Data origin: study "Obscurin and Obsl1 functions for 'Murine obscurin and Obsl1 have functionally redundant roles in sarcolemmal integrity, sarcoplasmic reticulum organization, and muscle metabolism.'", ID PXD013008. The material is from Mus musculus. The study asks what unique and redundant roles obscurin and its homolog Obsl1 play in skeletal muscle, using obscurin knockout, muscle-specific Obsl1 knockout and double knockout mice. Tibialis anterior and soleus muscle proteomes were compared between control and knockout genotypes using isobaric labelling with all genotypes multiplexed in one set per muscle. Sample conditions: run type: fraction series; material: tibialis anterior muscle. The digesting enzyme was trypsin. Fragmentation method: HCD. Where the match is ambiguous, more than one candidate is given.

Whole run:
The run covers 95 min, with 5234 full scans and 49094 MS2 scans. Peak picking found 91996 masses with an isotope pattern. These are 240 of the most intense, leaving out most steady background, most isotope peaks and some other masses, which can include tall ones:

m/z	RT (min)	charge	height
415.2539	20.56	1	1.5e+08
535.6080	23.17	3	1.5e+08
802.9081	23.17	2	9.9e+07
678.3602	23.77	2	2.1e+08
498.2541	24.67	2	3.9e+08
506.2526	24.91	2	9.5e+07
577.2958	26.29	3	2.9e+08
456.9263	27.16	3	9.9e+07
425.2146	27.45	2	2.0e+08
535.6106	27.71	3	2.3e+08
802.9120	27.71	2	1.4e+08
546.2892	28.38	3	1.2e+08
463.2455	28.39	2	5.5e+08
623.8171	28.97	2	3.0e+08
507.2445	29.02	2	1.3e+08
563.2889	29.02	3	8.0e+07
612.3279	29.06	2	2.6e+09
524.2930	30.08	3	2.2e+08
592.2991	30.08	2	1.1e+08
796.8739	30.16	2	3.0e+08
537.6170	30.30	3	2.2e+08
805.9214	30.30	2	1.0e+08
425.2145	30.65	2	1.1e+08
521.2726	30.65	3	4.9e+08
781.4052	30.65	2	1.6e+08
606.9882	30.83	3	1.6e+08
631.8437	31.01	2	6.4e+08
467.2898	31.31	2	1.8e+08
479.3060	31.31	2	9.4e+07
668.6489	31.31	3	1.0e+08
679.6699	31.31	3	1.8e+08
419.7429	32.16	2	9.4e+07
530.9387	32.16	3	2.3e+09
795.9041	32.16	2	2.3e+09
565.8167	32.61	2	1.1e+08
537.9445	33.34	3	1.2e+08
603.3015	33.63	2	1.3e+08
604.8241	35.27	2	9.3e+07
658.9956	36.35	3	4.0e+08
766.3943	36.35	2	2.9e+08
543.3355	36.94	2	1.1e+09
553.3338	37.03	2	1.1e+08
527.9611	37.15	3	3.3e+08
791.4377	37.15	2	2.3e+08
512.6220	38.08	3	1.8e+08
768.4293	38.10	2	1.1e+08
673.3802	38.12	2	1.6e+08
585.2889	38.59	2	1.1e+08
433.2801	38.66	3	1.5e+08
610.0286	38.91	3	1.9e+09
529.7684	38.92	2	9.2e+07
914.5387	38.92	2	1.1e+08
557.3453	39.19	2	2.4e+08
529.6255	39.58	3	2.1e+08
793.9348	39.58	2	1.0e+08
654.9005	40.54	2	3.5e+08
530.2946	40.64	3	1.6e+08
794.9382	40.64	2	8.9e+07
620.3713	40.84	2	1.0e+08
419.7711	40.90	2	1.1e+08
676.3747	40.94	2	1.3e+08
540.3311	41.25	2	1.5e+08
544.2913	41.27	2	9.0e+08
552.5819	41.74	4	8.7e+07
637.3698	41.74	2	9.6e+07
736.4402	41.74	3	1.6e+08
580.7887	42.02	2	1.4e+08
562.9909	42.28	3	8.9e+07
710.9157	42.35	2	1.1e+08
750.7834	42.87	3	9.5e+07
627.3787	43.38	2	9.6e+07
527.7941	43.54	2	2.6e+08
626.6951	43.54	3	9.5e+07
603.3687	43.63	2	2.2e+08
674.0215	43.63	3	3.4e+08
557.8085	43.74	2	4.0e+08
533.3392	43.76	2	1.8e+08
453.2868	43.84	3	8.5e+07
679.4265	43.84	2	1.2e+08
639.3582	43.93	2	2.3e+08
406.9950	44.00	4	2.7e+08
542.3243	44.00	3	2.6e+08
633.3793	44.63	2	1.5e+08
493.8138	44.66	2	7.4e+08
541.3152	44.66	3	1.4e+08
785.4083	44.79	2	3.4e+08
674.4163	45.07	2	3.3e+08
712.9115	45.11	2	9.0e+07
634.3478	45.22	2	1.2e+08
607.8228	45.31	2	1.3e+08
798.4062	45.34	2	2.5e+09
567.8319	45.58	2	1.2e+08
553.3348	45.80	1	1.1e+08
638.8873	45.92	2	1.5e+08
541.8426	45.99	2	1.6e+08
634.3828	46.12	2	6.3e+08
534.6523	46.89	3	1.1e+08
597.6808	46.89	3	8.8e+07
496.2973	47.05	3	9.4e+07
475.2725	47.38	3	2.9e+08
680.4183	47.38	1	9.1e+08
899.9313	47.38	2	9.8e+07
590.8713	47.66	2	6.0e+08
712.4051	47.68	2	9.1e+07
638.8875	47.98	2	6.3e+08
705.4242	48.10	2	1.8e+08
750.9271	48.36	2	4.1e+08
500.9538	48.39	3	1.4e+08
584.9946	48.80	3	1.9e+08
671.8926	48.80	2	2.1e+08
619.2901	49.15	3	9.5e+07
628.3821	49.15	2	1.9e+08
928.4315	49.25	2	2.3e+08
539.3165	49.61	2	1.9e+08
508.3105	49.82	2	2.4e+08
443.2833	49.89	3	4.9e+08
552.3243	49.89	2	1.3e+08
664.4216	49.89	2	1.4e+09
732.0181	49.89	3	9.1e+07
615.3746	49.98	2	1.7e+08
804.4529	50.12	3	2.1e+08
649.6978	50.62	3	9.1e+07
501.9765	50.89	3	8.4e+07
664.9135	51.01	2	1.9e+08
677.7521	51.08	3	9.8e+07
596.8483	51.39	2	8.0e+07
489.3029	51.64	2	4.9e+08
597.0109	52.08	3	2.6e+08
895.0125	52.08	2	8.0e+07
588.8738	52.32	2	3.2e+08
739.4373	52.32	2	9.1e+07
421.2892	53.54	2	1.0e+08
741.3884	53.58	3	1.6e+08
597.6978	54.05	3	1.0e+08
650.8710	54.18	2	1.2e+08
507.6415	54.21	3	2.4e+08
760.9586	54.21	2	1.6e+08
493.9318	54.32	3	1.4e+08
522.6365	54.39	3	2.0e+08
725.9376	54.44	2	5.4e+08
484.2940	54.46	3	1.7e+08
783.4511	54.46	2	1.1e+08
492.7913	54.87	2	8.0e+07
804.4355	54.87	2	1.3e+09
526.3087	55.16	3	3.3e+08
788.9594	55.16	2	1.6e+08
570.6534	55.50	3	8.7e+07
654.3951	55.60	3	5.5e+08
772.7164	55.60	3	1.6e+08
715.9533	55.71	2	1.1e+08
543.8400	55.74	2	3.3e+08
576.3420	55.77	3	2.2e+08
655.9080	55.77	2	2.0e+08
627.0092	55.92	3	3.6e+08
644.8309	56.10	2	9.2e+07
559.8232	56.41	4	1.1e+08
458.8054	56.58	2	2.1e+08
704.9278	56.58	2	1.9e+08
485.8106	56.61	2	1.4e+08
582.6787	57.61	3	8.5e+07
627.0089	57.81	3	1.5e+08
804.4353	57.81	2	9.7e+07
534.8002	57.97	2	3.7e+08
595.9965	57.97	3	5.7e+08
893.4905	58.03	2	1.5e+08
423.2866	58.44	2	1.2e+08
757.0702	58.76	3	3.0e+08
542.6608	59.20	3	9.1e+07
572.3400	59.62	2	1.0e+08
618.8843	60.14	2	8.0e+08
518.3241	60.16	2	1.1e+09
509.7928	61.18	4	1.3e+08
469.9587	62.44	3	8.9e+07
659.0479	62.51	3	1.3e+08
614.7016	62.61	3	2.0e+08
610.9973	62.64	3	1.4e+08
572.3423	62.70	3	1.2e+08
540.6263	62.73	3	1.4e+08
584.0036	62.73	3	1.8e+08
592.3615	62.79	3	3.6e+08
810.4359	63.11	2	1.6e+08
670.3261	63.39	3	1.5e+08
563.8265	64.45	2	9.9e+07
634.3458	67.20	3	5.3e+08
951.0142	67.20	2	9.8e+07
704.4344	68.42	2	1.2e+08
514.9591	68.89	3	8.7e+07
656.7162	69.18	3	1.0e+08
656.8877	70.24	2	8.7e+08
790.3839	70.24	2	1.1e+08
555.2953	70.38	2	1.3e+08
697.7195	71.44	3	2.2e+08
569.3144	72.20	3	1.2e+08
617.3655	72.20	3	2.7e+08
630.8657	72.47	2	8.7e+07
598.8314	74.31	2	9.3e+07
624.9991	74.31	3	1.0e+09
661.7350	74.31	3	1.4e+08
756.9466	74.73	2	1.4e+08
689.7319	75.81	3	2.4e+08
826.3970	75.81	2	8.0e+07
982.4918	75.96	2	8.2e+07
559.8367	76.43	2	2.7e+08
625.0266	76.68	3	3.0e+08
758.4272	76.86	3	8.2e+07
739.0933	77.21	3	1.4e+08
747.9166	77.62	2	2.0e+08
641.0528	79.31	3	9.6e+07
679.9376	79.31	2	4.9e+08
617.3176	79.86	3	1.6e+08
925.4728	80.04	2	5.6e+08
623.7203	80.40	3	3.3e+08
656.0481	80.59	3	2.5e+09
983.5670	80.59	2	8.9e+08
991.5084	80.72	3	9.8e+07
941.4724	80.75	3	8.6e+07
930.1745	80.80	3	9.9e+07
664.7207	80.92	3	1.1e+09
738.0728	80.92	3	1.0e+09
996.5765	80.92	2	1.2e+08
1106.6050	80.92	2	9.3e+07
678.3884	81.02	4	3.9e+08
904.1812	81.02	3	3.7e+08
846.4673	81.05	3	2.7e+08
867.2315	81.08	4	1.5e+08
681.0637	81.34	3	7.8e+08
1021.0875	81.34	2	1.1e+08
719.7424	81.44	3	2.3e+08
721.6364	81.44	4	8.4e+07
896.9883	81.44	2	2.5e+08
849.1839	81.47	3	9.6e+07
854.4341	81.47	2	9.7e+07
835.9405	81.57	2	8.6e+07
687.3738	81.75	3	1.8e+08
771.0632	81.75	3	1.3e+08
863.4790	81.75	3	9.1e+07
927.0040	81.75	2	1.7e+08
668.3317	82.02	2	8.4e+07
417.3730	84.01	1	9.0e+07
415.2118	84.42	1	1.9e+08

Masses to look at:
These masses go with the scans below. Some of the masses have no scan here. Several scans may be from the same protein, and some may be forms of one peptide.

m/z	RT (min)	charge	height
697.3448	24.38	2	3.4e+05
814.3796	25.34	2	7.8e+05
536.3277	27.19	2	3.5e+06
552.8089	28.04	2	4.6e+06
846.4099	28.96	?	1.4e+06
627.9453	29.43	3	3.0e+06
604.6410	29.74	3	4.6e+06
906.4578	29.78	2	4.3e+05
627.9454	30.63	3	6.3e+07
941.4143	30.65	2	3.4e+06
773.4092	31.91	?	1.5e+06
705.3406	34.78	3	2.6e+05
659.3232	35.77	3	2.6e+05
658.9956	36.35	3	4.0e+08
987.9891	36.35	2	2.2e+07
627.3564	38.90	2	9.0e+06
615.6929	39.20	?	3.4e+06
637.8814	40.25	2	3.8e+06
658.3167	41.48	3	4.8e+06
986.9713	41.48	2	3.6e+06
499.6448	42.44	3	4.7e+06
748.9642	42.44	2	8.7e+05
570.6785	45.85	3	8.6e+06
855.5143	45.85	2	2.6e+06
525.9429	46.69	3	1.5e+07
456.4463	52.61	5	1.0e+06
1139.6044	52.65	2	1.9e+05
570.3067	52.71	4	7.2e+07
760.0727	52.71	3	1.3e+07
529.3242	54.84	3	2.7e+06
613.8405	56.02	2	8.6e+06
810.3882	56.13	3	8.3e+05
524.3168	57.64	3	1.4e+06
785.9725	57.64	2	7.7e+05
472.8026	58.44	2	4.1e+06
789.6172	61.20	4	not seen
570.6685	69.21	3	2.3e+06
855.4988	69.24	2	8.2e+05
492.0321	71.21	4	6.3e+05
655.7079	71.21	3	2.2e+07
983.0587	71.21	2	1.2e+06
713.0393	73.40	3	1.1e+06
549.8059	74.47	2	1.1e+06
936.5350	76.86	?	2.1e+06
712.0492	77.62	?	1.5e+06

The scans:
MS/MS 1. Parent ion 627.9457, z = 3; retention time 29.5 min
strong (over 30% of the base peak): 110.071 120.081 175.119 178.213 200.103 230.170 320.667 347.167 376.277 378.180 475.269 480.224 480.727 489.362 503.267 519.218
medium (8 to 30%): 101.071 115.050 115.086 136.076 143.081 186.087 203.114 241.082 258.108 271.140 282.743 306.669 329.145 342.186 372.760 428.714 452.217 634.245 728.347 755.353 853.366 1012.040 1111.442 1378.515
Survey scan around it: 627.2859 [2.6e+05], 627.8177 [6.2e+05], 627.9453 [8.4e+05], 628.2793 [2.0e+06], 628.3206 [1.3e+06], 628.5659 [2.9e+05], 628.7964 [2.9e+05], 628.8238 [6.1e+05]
Possible identities: {"[TMT6plex]-SGEHDFGAAFDGDGDR": 0.99}
Protein: Phosphoglucomutase-1 (Pgm1, Q9D0F9)
Identified fragments:
y1 +R	175.119
y3 +GD	347.167
y5 +GD	519.218
y6 +D	634.245
b3 +[TMT6plex]-SGE	503.267
b4 2+ +H	320.667
b5 +D	755.353
b5 2+	378.180
b7 2+ +FG	480.224
a3	475.269
int AA-CO	115.086
int AA	143.081
int GAA	200.103
immonium H	110.071
immonium F	120.081
cleaved tag	230.170
b7 2+ M+1	480.727

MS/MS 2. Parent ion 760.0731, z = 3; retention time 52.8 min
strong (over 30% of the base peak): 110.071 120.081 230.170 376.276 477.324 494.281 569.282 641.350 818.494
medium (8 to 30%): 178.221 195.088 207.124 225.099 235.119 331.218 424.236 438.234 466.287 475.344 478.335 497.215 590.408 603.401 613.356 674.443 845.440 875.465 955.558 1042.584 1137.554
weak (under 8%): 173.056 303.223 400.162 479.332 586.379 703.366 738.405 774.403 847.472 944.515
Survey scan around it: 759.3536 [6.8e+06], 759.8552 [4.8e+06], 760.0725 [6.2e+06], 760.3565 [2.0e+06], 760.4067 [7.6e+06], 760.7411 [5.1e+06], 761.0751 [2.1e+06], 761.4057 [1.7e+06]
Possible identities: {"[TMT6plex]-TYFPHFDVSHGSAQVK[TMT6plex]": 0.99}
Protein: Hemoglobin subunit alpha (Hba, P01942) (or a close relative)
Identified fragments:
y1 +K[TMT6plex]	376.276
y2 +V	475.344
y3 +Q	603.401
y4 +A	674.443
y6 +GS	818.494
y7 +H	955.558
y8 +S	1042.584
b1 +[TMT6plex]-T	331.218
b2 +Y	494.281
b3 +F	641.350
b4 +P	738.405
b5 +H	875.465
b5 2+	438.234
b7 +FD	1137.554
b7 2+	569.282
y3-NH3	586.379
a1	303.223
a2	466.287
a3	613.356
a5	847.472
int HG	195.088
int PH-CO	207.124
int SH	225.099
int PH	235.119
int HFD	400.162
int PHFD	497.215
immonium H	110.071
immonium F	120.081
cleaved tag	230.170

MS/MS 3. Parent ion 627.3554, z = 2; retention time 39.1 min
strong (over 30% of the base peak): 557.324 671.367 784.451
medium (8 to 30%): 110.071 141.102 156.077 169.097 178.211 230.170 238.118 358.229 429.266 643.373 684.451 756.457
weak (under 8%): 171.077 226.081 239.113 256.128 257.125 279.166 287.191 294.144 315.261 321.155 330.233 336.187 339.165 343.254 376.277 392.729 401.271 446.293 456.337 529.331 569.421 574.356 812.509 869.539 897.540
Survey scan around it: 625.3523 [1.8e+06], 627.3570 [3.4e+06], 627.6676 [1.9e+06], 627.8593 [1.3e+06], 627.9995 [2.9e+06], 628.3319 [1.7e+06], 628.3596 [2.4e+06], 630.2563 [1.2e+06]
Possible identities: {"[TMT6plex]-ILLDQGQTH": 0.99}
Protein: Protein NDRG2 (Ndrg2, Q9QYG0)
Identified fragments:
y1 +H	156.077
y2 +T	257.125
b1 +[TMT6plex]-I	343.254
b2 +L	456.337
b3 +L	569.421
b4 +D	684.451
b5 +Q	812.509
b6 +G	869.539
y2-H2O	239.113
a1	315.261
immonium H	110.071
cleaved tag	230.170

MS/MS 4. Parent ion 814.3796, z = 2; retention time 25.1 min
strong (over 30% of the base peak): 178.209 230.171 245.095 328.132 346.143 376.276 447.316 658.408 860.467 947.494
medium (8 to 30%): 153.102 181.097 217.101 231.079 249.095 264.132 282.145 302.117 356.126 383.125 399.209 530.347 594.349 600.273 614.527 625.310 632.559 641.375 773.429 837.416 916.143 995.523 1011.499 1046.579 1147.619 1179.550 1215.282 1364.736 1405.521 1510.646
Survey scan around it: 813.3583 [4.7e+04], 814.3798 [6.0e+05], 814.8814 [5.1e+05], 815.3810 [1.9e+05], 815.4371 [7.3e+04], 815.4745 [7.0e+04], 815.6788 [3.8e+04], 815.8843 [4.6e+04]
Possible identities: unknown

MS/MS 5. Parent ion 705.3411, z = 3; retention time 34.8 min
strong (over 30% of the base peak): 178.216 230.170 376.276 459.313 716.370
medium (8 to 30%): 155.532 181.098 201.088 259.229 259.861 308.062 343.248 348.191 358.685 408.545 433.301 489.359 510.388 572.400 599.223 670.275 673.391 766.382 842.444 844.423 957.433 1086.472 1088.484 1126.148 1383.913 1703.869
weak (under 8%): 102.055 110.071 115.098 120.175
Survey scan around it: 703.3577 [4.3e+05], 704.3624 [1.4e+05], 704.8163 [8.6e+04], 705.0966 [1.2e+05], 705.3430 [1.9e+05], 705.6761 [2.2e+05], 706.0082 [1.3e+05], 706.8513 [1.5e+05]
Possible identities: {"[TMT6plex]-LEEDQEDM[Oxidation]NELM[Oxidation]K[TMT6plex]": 0.90}
Protein: Unconventional myosin-XVIIIa (Myo18a, Q9JMH9)
Identified fragments:
y1 +K[TMT6plex]	376.276
b1 +[TMT6plex]-L	343.248
b4 +EED	716.370
b5 +Q	844.423
b7 +ED	1088.484
y2-CH4SO	459.313
y3-CH4SO	572.400
immonium E	102.055
cleaved tag	230.170

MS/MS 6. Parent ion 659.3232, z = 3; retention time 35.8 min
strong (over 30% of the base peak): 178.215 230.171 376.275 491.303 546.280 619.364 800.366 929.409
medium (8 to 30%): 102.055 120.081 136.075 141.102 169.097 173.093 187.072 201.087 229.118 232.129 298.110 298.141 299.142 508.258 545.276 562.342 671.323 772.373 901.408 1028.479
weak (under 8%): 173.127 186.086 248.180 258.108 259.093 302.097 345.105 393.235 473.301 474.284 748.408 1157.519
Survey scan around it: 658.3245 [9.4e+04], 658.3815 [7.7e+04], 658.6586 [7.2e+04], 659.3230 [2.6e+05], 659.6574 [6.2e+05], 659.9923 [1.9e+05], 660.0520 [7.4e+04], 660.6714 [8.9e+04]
Possible identities: {"[TMT6plex]-YDYEEVEAEGAN[Deamidated]K[TMT6plex]": 0.99}
Protein: Phosphoglucomutase-1 (Pgm1, Q9D0F9)
Identified fragments:
y1 +K[TMT6plex]	376.275
y2 +N[Deamidated]	491.303
y3 +A	562.342
y4 +G	619.364
y5 +E	748.408
b1 +[TMT6plex]-Y	393.235
b2 +D	508.258
b3 +Y	671.323
b4 +E	800.366
b5 +E	929.409
b6 +V	1028.479
b7 +E	1157.519
a4	772.373
int EA-CO	173.093
int EG	187.072
int EA	201.087
int EV	229.118
int AEG	258.108
int EE	259.093
immonium E	102.055
immonium Y	136.075
cleaved tag	230.171

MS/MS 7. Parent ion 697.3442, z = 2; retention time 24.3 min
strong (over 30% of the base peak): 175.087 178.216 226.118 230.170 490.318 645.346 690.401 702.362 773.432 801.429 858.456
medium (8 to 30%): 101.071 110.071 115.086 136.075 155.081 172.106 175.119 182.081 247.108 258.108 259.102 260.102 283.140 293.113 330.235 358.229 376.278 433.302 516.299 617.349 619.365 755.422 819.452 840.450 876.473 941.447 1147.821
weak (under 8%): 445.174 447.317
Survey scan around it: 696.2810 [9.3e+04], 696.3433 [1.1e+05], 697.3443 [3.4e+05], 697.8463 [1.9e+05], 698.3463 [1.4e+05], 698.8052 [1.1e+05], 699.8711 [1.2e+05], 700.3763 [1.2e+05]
Possible identities: {"[TMT6plex]-QTGEGVGPQEY": 0.99}
Protein: Leucine--tRNA ligase, cytoplasmic (Lars1, Q8BMJ2)
Identified fragments:
y1 +Y	182.081
b1 +[TMT6plex]-Q	358.229
b3 +TG	516.299
b4 +E	645.346
b5 +G	702.362
b6 +V	801.429
b7 +G	858.456
y2-H2O	293.113
b7-H2O	840.450
a1	330.235
a4	617.349
a6	773.432
int GPQ	283.140
immonium Q	101.071
immonium Y	136.075
cleaved tag	230.170

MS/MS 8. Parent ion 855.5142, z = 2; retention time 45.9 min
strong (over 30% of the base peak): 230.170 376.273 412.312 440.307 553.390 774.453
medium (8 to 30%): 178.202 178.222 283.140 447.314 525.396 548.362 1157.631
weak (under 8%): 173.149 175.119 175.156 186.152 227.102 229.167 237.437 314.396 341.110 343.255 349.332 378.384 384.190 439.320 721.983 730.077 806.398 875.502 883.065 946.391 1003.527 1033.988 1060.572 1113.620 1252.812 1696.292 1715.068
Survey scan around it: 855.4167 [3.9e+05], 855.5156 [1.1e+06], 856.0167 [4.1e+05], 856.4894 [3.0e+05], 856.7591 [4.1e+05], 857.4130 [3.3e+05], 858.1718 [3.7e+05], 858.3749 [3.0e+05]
Possible identities: {"[TMT6plex]-PLLPGQTPETAK[TMT6plex]": 0.99}
Protein: Protein NDRG2 (Ndrg2, Q9QYG0)
Identified fragments:
y1 +K[TMT6plex]	376.273
y2 +A	447.314
y3 +T	548.362
y5 +PE	774.453
y6 +T	875.502
y8 +GQ	1060.572
y9 +P	1157.631
b2 +[TMT6plex]-PL	440.307
b3 +L	553.390
a2	412.312
a3	525.396
int PE	227.102
int PGQ	283.140
int PGQT	384.190
cleaved tag	230.170

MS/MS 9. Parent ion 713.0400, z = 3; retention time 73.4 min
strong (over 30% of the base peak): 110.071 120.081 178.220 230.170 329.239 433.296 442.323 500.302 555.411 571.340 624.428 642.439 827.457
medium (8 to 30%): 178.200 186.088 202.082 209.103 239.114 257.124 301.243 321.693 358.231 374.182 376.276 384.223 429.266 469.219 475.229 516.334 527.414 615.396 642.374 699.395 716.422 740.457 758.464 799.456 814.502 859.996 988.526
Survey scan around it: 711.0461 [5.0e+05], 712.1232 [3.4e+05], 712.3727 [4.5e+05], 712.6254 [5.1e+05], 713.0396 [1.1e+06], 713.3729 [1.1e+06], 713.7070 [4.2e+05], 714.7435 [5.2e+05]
Possible identities: {"[TMT6plex]-QAAAAGQFLSNVQFTHAF": 0.99}
Protein: Fructose-2,6-bisphosphatase TIGAR (Tigar, Q8BZA9)
Identified fragments:
y3 +HAF	374.182
y4 +T	475.229
b1 +[TMT6plex]-Q	358.231
b2 +A	429.266
b3 +A	500.302
b4 +A	571.340
b5 +A	642.374
b6 +G	699.395
b7 +Q	827.457
a7	799.456
int AGQ	257.124
immonium H	110.071
immonium F	120.081
cleaved tag	230.170

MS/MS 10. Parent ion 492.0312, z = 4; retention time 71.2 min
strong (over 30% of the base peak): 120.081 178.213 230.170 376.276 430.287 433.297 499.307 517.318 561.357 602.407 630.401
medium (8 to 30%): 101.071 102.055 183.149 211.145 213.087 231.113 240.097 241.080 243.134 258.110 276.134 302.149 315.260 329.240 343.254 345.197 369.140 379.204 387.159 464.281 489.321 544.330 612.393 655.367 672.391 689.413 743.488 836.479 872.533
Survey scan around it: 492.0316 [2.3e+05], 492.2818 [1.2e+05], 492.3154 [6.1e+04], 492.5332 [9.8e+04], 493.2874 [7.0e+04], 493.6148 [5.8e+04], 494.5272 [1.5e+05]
Possible identities: {"[TMT6plex]-ISSLLEEQFQQGK[TMT6plex]": 0.99}
Protein: Small ribosomal subunit protein eS8 (Rps8, P62242)
Identified fragments:
y1 +K[TMT6plex]	376.276
y2 +G	433.297
y3 +Q	561.357
y4 +Q	689.413
y5 +F	836.479
b1 +[TMT6plex]-I	343.254
b2 +S	430.287
b3 +S	517.318
b4 +L	630.401
b5 +L	743.488
b6 +E	872.533
y3-NH3	544.330
y4-NH3	672.391
b3-H2O	499.307
b4-H2O	612.393
a1	315.260
a3	489.321
a4	602.407
int EQ-H2O	240.097
int LE	243.134
int EQ	258.110
int QF	276.134
immonium Q	101.071
immonium E	102.055
immonium F	120.081
cleaved tag	230.170

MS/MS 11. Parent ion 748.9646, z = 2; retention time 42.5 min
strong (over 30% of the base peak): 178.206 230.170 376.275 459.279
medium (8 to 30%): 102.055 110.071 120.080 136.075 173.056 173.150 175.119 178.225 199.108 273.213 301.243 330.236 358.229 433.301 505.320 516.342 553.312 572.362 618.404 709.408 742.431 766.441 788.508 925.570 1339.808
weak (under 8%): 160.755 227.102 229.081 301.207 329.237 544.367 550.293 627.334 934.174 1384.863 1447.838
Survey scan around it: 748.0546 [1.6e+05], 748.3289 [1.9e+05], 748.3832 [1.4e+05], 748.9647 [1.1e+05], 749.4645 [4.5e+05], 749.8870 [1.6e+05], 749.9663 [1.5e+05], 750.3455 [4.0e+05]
Possible identities: {"[TMT6plex]-QTIHGILEK[TMT6plex]": 0.99}
Protein: Fructose-2,6-bisphosphatase TIGAR (Tigar, Q8BZA9)
Identified fragments:
y1 +K[TMT6plex]	376.275
y2 +E	505.320
y3 +L	618.404
y5 +GI	788.508
y6 +H	925.570
b1 +[TMT6plex]-Q	358.229
b2 +T	459.279
b3 +I	572.362
b5 +HG	766.441
a1	330.236
a3	544.367
immonium E	102.055
immonium H	110.071
cleaved tag	230.170

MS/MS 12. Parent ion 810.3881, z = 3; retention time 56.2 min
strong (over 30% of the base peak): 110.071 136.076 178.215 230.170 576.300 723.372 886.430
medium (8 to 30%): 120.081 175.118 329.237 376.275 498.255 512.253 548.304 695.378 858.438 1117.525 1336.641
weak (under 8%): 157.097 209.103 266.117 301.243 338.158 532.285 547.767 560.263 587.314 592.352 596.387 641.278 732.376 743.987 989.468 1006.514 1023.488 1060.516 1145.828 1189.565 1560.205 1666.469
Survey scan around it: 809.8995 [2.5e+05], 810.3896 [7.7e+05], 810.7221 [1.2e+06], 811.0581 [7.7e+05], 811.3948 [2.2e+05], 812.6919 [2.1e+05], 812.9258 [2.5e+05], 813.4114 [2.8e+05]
Possible identities: {"[TMT6plex]-VSC[Carbamidomethyl]FYHAFAGAEQAETAANR": 0.99}
Protein: Alpha-actinin-2 (Actn2, Q9JI91) (or a close relative)
Identified fragments:
y1 +R	175.118
y5	532.285
y7 +AE	732.376
y9 +EQ	989.468
y10 +A	1060.516
y11 +G	1117.525
b1 +[TMT6plex]-V	329.237
b3 +SC[Carbamidomethyl]	576.300
b4 +F	723.372
b5 +Y	886.430
b6 +H	1023.488
b6 2+	512.253
b7 2+ +A	547.767
a1	301.243
a3	548.304
a4	695.378
a5	858.438
int HA	209.103
immonium H	110.071
immonium F	120.081
immonium Y	136.076
cleaved tag	230.170

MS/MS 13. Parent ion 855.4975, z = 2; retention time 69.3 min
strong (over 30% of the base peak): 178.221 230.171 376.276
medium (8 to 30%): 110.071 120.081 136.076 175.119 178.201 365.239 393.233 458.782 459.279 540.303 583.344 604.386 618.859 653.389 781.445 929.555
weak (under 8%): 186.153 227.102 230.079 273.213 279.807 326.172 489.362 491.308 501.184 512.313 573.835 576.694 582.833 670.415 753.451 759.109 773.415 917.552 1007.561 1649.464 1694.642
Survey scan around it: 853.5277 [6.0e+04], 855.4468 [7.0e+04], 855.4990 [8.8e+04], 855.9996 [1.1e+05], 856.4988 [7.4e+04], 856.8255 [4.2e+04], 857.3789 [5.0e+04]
Possible identities: {"[TMT6plex]-YFLQPEVLDK[TMT6plex]": 0.99}
Protein: Neutral cholesterol ester hydrolase 1 (Nceh1, Q8BLF1)
Identified fragments:
y1 +K[TMT6plex]	376.276
y2 +D	491.308
y3 +L	604.386
y6 +PEV	929.555
b1 +[TMT6plex]-Y	393.233
b2 +F	540.303
b3 +L	653.389
b4 +Q	781.445
a1	365.239
a2	512.313
a4	753.451
int PEV	326.172
immonium F	120.081
immonium Y	136.076
cleaved tag	230.171

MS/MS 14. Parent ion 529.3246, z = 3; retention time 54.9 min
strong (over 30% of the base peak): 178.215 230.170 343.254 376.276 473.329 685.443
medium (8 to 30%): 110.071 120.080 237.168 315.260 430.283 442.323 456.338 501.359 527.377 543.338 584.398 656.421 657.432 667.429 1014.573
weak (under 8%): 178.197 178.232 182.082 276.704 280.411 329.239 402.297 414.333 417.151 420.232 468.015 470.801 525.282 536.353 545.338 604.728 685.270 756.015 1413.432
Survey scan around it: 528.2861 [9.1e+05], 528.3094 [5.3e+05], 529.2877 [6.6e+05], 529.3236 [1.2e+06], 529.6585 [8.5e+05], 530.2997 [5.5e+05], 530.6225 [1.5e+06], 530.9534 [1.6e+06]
Possible identities: {"[TMT6plex]-ILAGTVDDVPK[TMT6plex]": 0.99}
Protein: Malectin (Mlec, Q6ZQI3)
Identified fragments:
y1 +K[TMT6plex]	376.276
y2 +P	473.329
y2 2+	237.168
b1 +[TMT6plex]-I	343.254
b2 +L	456.338
b3 +A	527.377
b4 +G	584.398
b5 +T	685.443
b8 +VDD	1014.573
b5-H2O	667.429
a1	315.260
cleaved tag	230.170

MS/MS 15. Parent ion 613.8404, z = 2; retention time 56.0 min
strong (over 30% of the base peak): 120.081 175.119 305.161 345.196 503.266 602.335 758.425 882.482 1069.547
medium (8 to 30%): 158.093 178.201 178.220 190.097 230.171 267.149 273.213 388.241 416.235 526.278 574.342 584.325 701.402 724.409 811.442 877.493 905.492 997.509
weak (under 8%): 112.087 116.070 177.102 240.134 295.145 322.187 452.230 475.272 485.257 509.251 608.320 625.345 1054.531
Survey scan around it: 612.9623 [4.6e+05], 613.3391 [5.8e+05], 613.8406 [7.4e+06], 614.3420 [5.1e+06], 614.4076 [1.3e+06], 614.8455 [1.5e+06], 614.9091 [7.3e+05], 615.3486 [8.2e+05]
Possible identities: {"[TMT6plex]-DASVVGFFR": 0.99}
Protein: Protein disulfide-isomerase A3 (Pdia3, P27773)
Identified fragments:
y1 +R	175.119
y2 +F	322.187
y4 +GF	526.278
y5 +V	625.345
y6 +V	724.409
y7 +S	811.442
y8 +A	882.482
b1 +[TMT6plex]-D	345.196
b2 +A	416.235
b3 +S	503.266
b4 +V	602.335
b5 +V	701.402
b6 +G	758.425
b7 +F	905.492
y1-NH3	158.093
y2-NH3	305.161
y3-NH3	452.230
y4-NH3	509.251
y5-NH3	608.320
b3-H2O	485.257
b4-H2O	584.325
a2	388.241
a3	475.272
a4	574.342
a7	877.493
int FF-CO	267.149
int FF	295.145
immonium R-NH3	112.087
immonium F	120.081
cleaved tag	230.171

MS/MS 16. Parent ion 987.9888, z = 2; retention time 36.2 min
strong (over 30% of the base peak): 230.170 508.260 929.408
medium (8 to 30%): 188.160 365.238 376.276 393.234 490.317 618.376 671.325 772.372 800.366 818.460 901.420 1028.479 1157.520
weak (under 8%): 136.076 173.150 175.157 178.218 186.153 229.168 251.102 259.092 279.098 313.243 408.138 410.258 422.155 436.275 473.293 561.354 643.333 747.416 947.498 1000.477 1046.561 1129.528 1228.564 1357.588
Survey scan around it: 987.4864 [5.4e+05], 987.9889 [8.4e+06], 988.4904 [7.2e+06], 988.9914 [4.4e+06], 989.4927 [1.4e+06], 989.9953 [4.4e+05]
Compared with scan 6, this peptide measures about 0.98 Da lighter. Shared peaks include that scan's b1, b2, b3, b4, b5, b6, b7 and y1. Moved by the same mass: that scan's y2 to 490.317, y3 to 561.354, y4 to 618.376, y5 to 747.416.
Possible identities: {"[TMT6plex]-YDYEEVEAEGANK[TMT6plex]": 0.99}
Protein: Phosphoglucomutase-1 (Pgm1, Q9D0F9)
Identified fragments:
y1 +K[TMT6plex]	376.276
y2 +N	490.317
y3 +A	561.354
y4 +G	618.376
y5 +E	747.416
y6 +A	818.460
y7 +E	947.498
y8 +V	1046.561
b1 +[TMT6plex]-Y	393.234
b2 +D	508.260
b3 +Y	671.325
b4 +E	800.366
b5 +E	929.408
b6 +V	1028.479
b7 +E	1157.520
b8 +A	1228.564
b9 +E	1357.588
y2-NH3	473.293
a1	365.238
a3	643.333
a4	772.372
a6	1000.477
a7	1129.528
int DY-CO	251.102
int EE	259.092
int DY	279.098
int DYE	408.138
int YEE	422.155
immonium Y	136.076
cleaved tag	230.170

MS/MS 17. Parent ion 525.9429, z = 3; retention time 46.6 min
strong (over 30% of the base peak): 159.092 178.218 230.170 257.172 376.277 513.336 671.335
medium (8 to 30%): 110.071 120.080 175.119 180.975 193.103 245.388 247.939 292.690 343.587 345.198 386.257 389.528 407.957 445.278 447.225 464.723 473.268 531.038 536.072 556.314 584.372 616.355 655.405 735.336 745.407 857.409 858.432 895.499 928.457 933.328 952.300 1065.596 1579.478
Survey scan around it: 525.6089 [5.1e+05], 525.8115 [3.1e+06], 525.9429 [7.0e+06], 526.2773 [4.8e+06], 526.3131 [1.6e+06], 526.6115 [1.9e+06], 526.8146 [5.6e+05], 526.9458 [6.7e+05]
Possible identities: {"[TMT6plex]-GWM[Oxidation]DWAAHK[TMT6plex]": 0.99}
Protein: Protein NDRG2 (Ndrg2, Q9QYG0)
Identified fragments:
y1 +K[TMT6plex]	376.277
y2 +H	513.336
y2 2+	257.172
y3 +A	584.372
y3 2+	292.690
y4 +A	655.405
b2 +[TMT6plex]-GW	473.268
b4 +M[Oxidation]D	735.336
b4-CH4SO	671.335
b6-CH4SO	928.457
a2	445.278
immonium H	110.071
immonium W	159.092
cleaved tag	230.170

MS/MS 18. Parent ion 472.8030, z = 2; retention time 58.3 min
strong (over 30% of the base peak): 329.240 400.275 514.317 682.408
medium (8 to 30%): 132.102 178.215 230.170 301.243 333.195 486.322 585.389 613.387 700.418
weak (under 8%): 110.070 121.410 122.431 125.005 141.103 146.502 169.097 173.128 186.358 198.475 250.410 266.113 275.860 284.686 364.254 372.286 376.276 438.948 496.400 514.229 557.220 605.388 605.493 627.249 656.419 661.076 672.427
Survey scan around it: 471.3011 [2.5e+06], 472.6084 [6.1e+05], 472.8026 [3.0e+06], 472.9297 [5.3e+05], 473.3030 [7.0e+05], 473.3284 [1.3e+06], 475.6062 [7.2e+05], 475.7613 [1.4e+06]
Possible identities: {"[TMT6plex]-VANVSLL": 0.98}
Protein: Small ribosomal subunit protein uS12 (Rps23, P62267)
Identified fragments:
y1 +L	132.102
b1 +[TMT6plex]-V	329.240
b2 +A	400.275
b3 +N	514.317
b4 +V	613.387
b5 +S	700.418
b5-H2O	682.408
a1	301.243
a3	486.322
a4	585.389
a5	672.427
cleaved tag	230.170

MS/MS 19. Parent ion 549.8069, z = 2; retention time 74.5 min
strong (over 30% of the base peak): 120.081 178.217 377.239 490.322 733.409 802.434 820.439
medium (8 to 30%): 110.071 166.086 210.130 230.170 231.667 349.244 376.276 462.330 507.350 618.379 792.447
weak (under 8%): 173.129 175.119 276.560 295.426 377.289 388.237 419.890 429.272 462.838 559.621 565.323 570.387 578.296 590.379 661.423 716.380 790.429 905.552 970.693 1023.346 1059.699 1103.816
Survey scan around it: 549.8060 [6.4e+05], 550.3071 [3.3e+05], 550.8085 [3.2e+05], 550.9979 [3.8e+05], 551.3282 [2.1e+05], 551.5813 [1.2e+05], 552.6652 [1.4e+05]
Possible identities: {"[TMT6plex]-FIQDSIF": 0.99}
Protein: Protein disulfide-isomerase A3 (Pdia3, P27773)
Identified fragments:
y1 +F	166.086
b1 +[TMT6plex]-F	377.239
b2 +I	490.322
b3 +Q	618.379
b4 +D	733.409
b5 +S	820.439
b4-NH3	716.380
b5-H2O	802.434
a1	349.244
a2	462.330
a3	590.379
a5	792.447
immonium F	120.081
cleaved tag	230.170

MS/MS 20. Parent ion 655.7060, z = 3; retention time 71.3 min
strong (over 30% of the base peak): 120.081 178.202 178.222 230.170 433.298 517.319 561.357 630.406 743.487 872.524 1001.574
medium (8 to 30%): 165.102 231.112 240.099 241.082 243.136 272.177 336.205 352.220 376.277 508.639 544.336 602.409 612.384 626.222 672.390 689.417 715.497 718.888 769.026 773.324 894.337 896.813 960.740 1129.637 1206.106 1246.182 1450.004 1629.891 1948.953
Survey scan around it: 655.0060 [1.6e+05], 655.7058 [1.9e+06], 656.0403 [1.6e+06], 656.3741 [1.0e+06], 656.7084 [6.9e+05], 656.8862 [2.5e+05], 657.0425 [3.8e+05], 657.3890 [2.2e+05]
Same neutral mass as scan 10, at another charge and at about the same time. The peaks in common include that scan's b3, b4, b5, b6, y1, y2, y3 and y4.
Possible identities: {"[TMT6plex]-ISSLLEEQFQQGK[TMT6plex]": 0.99}
Protein: Small ribosomal subunit protein eS8 (Rps8, P62242)
Identified fragments:
y1 +K[TMT6plex]	376.277
y2 +G	433.298
y3 +Q	561.357
y4 +Q	689.417
b3 +[TMT6plex]-ISS	517.319
b4 +L	630.406
b5 +L	743.487
b6 +E	872.524
b7 +E	1001.574
b8 +Q	1129.637
y4-NH3	672.390
a4	602.409
a5	715.497
int LE	243.136
immonium F	120.081
cleaved tag	230.170

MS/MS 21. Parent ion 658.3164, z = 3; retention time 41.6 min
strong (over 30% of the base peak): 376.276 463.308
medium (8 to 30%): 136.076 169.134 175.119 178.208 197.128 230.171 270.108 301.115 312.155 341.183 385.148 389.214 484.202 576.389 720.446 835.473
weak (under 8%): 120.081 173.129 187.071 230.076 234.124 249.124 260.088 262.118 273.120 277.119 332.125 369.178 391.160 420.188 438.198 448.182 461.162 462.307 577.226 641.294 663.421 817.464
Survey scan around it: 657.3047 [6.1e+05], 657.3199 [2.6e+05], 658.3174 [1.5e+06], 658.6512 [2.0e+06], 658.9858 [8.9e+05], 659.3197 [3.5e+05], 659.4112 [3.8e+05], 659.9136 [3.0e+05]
Possible identities: {"ADNFEYSDPVDGSISK[TMT6plex]": 0.99}
Protein: Phosphoglucomutase-1 (Pgm1, Q9D0F9)
Identified fragments:
y1 +K[TMT6plex]	376.276
y2 +S	463.308
y3 +I	576.389
y4 +S	663.421
y5 +G	720.446
y6 +D	835.473
b2 +AD	187.071
b3 +N	301.115
b4 +F	448.182
b5 +E	577.226
y6-H2O	817.464
a3	273.120
a4	420.188
int PV-CO	169.134
int PV	197.128
int DN	230.076
int NF-CO	234.124
int FE-CO	249.124
int DGS	260.088
int NF	262.118
int FE	277.119
int DPV	312.155
int PVDG	369.178
int NFE	391.160
immonium F	120.081
immonium Y	136.076
cleaved tag	230.171

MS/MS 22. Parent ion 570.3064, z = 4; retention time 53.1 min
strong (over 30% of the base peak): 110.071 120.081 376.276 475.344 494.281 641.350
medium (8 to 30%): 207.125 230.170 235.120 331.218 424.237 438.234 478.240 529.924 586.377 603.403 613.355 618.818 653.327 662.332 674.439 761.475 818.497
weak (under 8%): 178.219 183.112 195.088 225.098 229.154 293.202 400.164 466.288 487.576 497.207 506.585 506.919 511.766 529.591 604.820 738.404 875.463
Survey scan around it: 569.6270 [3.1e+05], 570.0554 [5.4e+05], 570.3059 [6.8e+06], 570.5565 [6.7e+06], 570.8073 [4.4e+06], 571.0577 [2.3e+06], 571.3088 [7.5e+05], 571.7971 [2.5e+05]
Same neutral mass as scan 2, in a different charge state and at about the same time. Shared peaks include that scan's b4, b5, b5 2+, y1, y2, y3, y4 and y6.
Possible identities: {"[TMT6plex]-TYFPHFDVSHGSAQVK[TMT6plex]": 0.99}
Protein: Hemoglobin subunit alpha (Hba, P01942) (or a close relative)
Identified fragments:
y1 +K[TMT6plex]	376.276
y2 +V	475.344
y3 +Q	603.403
y4 +A	674.439
y5 +S	761.475
y6 +G	818.497
b1 +[TMT6plex]-T	331.218
b2 +Y	494.281
b3 +F	641.350
b4 +P	738.404
b5 +H	875.463
b5 2+	438.234
b6 2+ +F	511.766
b8 2+ +DV	618.818
b9 2+ +S	662.332
b10 3+ +H	487.576
b11 3+ +G	506.585
y3-NH3	586.377
b9-H2O 2+	653.327
a2	466.288
a3	613.355
int HG	195.088
int PH-CO	207.125
int SH	225.098
int PH	235.120
int HFD	400.164
immonium H	110.071
immonium F	120.081
cleaved tag	230.170
b11 3+ M+1	506.919

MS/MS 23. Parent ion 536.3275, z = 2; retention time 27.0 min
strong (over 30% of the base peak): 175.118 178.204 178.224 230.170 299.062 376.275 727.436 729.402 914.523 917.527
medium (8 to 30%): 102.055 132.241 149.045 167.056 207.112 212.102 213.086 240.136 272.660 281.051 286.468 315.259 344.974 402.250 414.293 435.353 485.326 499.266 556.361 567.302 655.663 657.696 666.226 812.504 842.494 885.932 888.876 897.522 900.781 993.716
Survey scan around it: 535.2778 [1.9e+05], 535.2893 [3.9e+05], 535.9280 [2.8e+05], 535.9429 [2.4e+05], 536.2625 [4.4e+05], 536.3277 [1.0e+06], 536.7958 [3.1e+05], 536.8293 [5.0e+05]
Possible identities: {"[TMT6plex]-IAAANGIGR": 0.99}
Protein: Phosphoglucomutase-1 (Pgm1, Q9D0F9)
Identified fragments:
y1 +R	175.118
y4 +GIG	402.250
y8	729.402
b2 +[TMT6plex]-IA	414.293
b3 +A	485.326
b4 +A	556.361
b6 +NG	727.436
b8 +IG	897.522
y5-NH3	499.266
a1	315.259
cleaved tag	230.170

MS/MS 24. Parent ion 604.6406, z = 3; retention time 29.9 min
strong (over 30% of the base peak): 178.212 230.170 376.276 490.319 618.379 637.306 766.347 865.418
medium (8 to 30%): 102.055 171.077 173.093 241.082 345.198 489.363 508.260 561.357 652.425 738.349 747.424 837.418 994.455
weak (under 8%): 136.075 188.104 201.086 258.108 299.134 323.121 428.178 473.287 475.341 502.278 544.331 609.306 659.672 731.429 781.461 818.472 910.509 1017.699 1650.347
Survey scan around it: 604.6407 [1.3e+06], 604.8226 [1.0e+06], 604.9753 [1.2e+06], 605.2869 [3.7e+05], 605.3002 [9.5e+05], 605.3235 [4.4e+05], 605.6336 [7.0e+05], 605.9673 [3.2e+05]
Compared with scan 16, this peptide measures about 163.06 Da lighter. The peaks in common include that scan's y1, y2, y3, y4 and y5. Moved by the same mass: that scan's b2 to 345.198 (b1 here), b3 to 508.260 (b2 here), b4 to 637.306 (b3 here), b5 to 766.347 (b4 here), b6 to 865.418 (b5 here).
Possible identities: {"[TMT6plex]-DYEEVEAEGANK[TMT6plex]": 0.99}
Protein: Phosphoglucomutase-1 (Pgm1, Q9D0F9)
Identified fragments:
y1 +K[TMT6plex]	376.276
y2 +N	490.319
y3 +A	561.357
y4 +G	618.379
y5 +E	747.424
b1 +[TMT6plex]-D	345.198
b2 +Y	508.260
b3 +E	637.306
b4 +E	766.347
b5 +V	865.418
b6 +E	994.455
y2-NH3	473.287
y3-NH3	544.331
a3	609.306
a4	738.349
a5	837.418
int EA-CO	173.093
int EA	201.086
int AEG	258.108
immonium E	102.055
immonium Y	136.075
cleaved tag	230.170

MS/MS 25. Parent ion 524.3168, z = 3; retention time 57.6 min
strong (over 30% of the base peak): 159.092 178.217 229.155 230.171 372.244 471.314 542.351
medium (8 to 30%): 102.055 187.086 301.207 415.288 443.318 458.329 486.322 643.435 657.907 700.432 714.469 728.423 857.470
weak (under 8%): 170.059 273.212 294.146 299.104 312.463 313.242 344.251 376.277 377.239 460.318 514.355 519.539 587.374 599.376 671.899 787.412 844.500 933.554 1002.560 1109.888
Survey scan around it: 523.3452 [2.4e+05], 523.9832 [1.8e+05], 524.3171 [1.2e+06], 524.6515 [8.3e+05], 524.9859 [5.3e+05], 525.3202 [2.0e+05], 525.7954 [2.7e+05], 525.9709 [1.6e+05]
Possible identities: {"[TMT6plex]-AAVAWEAGK[TMT6plex]PL": 0.99}
Protein: Alcohol dehydrogenase class-3 (Adh5, P28474)
Identified fragments:
y2 +PL	229.155
y4 +GK[TMT6plex]	643.435
y5 +A	714.469
b1 +[TMT6plex]-A	301.207
b2 +A	372.244
b3 +V	471.314
b4 +A	542.351
b5 +W	728.423
b6 +E	857.470
b9 2+ +AGK[TMT6plex]	671.899
a1	273.212
a2	344.251
a3	443.318
a4	514.355
a5	700.432
int GK[TMT6plex]	415.288
int AGK[TMT6plex]	486.322
immonium E	102.055
immonium W	159.092
cleaved tag	230.171

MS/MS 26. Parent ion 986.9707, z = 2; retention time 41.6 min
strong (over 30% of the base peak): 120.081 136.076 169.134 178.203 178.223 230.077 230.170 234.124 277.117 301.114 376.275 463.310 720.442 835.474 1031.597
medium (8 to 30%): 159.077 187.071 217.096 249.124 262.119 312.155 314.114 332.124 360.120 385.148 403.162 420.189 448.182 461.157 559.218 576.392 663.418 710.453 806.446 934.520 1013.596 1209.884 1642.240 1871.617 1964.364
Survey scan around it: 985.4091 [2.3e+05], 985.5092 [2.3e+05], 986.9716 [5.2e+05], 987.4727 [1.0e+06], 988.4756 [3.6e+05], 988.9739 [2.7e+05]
Same neutral mass as scan 21, at another charge and at about the same time. Shared peaks include scan 21's b3, b4, y1, y2, y3, y4, y5 and y6.
Possible identities: {"ADNFEYSDPVDGSISK[TMT6plex]": 0.99}
Protein: Phosphoglucomutase-1 (Pgm1, Q9D0F9)
Identified fragments:
y1 +K[TMT6plex]	376.275
y2 +S	463.310
y3 +I	576.392
y4 +S	663.418
y5 +G	720.442
y6 +D	835.474
y8 +PV	1031.597
b2 +AD	187.071
b3 +N	301.114
b4 +F	448.182
b5-H2O	559.218
a2	159.077
a4	420.189
int DN	230.077
int NF-CO	234.124
int FE-CO	249.124
int NF	262.119
int FE	277.117
int DPV	312.155
immonium F	120.081
immonium Y	136.076
cleaved tag	230.170

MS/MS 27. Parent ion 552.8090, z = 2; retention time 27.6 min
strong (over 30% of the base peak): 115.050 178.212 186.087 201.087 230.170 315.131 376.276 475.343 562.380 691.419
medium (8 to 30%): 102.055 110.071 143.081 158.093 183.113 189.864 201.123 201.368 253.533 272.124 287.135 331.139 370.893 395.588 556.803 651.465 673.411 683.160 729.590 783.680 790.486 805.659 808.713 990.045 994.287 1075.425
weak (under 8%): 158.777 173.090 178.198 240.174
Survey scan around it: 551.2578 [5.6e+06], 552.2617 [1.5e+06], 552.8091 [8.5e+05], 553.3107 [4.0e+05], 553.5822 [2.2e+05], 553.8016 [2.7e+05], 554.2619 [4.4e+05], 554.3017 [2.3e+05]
Possible identities: unknown

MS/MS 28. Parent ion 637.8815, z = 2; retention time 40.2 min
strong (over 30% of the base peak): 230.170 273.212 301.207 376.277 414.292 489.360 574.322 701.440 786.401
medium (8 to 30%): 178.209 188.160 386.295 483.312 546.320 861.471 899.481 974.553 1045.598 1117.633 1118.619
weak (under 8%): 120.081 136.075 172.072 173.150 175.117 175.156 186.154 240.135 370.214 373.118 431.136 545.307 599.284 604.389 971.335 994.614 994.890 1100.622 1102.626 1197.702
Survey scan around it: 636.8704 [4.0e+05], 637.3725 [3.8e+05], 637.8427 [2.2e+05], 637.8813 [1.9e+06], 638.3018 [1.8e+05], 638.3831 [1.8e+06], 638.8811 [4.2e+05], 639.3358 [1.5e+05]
Possible identities: {"[TMT6plex]-AIC[Carbamidomethyl]PDLK[TMT6plex]": 0.99}
Protein: Phosphoglucomutase-1 (Pgm1, Q9D0F9)
Identified fragments:
y1 +K[TMT6plex]	376.277
y2 +L	489.360
y3 +D	604.389
y4 +P	701.440
y5 +C[Carbamidomethyl]	861.471
y6 +I	974.553
b1 +[TMT6plex]-A	301.207
b2 +I	414.292
b3 +C[Carbamidomethyl]	574.322
b5 +PD	786.401
b6 +L	899.481
a1	273.212
a2	386.295
int C[Carbamidomethyl]PD	373.118
cleaved tag	230.170

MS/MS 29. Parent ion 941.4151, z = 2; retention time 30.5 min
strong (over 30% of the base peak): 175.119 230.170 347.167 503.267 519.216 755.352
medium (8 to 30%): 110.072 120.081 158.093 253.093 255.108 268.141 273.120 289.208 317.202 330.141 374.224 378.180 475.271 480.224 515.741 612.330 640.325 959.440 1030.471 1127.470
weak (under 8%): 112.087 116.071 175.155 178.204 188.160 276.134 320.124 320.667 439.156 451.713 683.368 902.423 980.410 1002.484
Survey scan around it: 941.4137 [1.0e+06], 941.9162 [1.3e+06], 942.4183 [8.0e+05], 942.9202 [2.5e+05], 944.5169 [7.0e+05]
The same neutral mass as scan 1, at another charge. Shared peaks include that scan's b3, b5, y1, y3 and y5.
Possible identities: {"[TMT6plex]-SGEHDFGAAFDGDGDR": 0.99}
Protein: Phosphoglucomutase-1 (Pgm1, Q9D0F9)
Identified fragments:
y1 +R	175.119
y3 +GD	347.167
y5 +GD	519.216
y10	980.410
y11 +F	1127.470
b1 +[TMT6plex]-S	317.202
b2 +G	374.224
b3 +E	503.267
b4 +H	640.325
b5 +D	755.352
b6 +F	902.423
b7 +G	959.440
b8 +A	1030.471
b8 2+	515.741
y1-NH3	158.093
y2-NH3	273.120
y3-NH3	330.141
a1	289.208
a3	475.271
a4	612.330
a8	1002.484
int HD	253.093
int FGA	276.134
int DFG	320.124
int GEHD	439.156
immonium H	110.072
immonium R-NH3	112.087
immonium F	120.081
cleaved tag	230.170

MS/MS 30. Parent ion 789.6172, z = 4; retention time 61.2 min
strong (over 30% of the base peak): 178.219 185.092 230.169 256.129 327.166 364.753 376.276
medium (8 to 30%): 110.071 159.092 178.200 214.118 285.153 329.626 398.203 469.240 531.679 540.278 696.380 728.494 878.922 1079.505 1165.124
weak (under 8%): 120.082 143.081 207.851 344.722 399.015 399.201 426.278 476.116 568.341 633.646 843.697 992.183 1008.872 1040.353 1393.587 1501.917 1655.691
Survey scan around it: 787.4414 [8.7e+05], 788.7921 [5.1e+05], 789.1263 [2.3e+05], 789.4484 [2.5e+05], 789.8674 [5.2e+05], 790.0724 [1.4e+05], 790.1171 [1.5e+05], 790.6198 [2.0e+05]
Possible identities: {"[Acetyl]-AAAAAAAAAAGDSDSWDADTFSM[Oxidation]EDPVRK[TMT6plex]": 0.90}
Protein: Eukaryotic translation initiation factor 3 subunit J-A (Eif3j1, Q3UGC7) (or a close relative)
Identified fragments:
y1 +K[TMT6plex]	376.276
y4 +PVR	728.494
y4 2+	364.753
b2 +[Acetyl]-AA	185.092
b3 +A	256.129
b4 +A	327.166
b5 +A	398.203
b6 +A	469.240
b7 +A	540.278
int AA	143.081
int AAA	214.118
int AAAA	285.153
immonium F	120.082
immonium W	159.092
cleaved tag	230.169

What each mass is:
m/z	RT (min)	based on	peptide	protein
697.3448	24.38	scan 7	[TMT6plex]-QTGEGVGPQEY	Lars1
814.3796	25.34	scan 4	no label	-
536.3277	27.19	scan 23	[TMT6plex]-IAAANGIGR	Pgm1
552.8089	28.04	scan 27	no label	-
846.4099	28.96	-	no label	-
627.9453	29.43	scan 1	[TMT6plex]-SGEHDFGAAFDGDGDR	Pgm1
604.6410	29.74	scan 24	[TMT6plex]-DYEEVEAEGANK[TMT6plex]	Pgm1
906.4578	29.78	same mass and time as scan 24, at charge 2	[TMT6plex]-DYEEVEAEGANK[TMT6plex]	Pgm1
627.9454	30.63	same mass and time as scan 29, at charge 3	[TMT6plex]-SGEHDFGAAFDGDGDR	Pgm1
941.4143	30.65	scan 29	[TMT6plex]-SGEHDFGAAFDGDGDR	Pgm1
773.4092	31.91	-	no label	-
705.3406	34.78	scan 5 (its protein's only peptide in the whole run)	[TMT6plex]-LEEDQEDM[Oxidation]NELM[Oxidation]K[TMT6plex]	Myo18a (rests on one peptide)
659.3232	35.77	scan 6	[TMT6plex]-YDYEEVEAEGAN[Deamidated]K[TMT6plex]	Pgm1
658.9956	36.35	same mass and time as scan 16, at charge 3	[TMT6plex]-YDYEEVEAEGANK[TMT6plex]	Pgm1
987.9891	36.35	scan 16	[TMT6plex]-YDYEEVEAEGANK[TMT6plex]	Pgm1
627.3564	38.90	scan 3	[TMT6plex]-ILLDQGQTH	Ndrg2
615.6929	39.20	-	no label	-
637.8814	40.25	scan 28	[TMT6plex]-AIC[Carbamidomethyl]PDLK[TMT6plex]	Pgm1
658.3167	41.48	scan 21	ADNFEYSDPVDGSISK[TMT6plex]	Pgm1
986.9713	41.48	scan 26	ADNFEYSDPVDGSISK[TMT6plex]	Pgm1
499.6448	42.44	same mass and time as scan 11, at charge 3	[TMT6plex]-QTIHGILEK[TMT6plex]	Tigar
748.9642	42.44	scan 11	[TMT6plex]-QTIHGILEK[TMT6plex]	Tigar
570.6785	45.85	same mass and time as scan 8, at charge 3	[TMT6plex]-PLLPGQTPETAK[TMT6plex]	Ndrg2
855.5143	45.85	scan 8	[TMT6plex]-PLLPGQTPETAK[TMT6plex]	Ndrg2
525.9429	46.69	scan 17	[TMT6plex]-GWM[Oxidation]DWAAHK[TMT6plex]	Ndrg2
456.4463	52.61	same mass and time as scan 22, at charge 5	[TMT6plex]-TYFPHFDVSHGSAQVK[TMT6plex]	Hba (or a close relative)
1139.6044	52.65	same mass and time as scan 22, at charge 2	[TMT6plex]-TYFPHFDVSHGSAQVK[TMT6plex]	Hba (or a close relative)
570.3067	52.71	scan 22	[TMT6plex]-TYFPHFDVSHGSAQVK[TMT6plex]	Hba (or a close relative)
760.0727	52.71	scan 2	[TMT6plex]-TYFPHFDVSHGSAQVK[TMT6plex]	Hba (or a close relative)
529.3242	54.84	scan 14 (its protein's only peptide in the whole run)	[TMT6plex]-ILAGTVDDVPK[TMT6plex]	Mlec (rests on one peptide)
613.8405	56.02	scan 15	[TMT6plex]-DASVVGFFR	Pdia3
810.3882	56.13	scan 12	[TMT6plex]-VSC[Carbamidomethyl]FYHAFAGAEQAETAANR	Actn2 (or a close relative)
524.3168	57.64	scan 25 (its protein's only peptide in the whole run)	[TMT6plex]-AAVAWEAGK[TMT6plex]PL	Adh5 (rests on one peptide)
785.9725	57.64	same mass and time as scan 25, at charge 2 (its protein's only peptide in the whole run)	[TMT6plex]-AAVAWEAGK[TMT6plex]PL	Adh5 (rests on one peptide)
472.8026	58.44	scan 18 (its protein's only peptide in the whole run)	[TMT6plex]-VANVSLL	Rps23 (rests on one peptide)
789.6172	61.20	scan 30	[Acetyl]-AAAAAAAAAAGDSDSWDADTFSM[Oxidation]EDPVRK[TMT6plex]	Eif3j1 (or a close relative)
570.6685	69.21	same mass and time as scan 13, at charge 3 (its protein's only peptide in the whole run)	[TMT6plex]-YFLQPEVLDK[TMT6plex]	Nceh1 (rests on one peptide)
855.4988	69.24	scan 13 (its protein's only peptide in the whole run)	[TMT6plex]-YFLQPEVLDK[TMT6plex]	Nceh1 (rests on one peptide)
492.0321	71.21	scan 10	[TMT6plex]-ISSLLEEQFQQGK[TMT6plex]	Rps8
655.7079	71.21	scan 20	[TMT6plex]-ISSLLEEQFQQGK[TMT6plex]	Rps8
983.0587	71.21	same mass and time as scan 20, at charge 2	[TMT6plex]-ISSLLEEQFQQGK[TMT6plex]	Rps8
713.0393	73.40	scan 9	[TMT6plex]-QAAAAGQFLSNVQFTHAF	Tigar
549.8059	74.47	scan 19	[TMT6plex]-FIQDSIF	Pdia3
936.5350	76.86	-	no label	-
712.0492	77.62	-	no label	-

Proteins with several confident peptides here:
- Scans 1, 6, 16, 21, 23, 24, 26, 28 and 29: 6 peptides of Phosphoglucomutase-1 (Pgm1, Q9D0F9). These scans cover residues 77-85, 158-164, 278-293, 428-440 and 471-486 of its 562 residues.
- Scans 3, 8 and 17: 3 peptides of Protein NDRG2 (Ndrg2, Q9QYG0). These scans cover residues 14-25, 33-41 and 177-185 of its 371 residues.
- Scans 9 and 11: 2 peptides of Fructose-2,6-bisphosphatase TIGAR (Tigar, Q8BZA9). These scans cover residues 38-55 and 64-72 of its 269 residues.
- Scans 15 and 19: 2 peptides of Protein disulfide-isomerase A3 (Pdia3, P27773). These scans cover residues 153-161 and 235-241 of its 505 residues.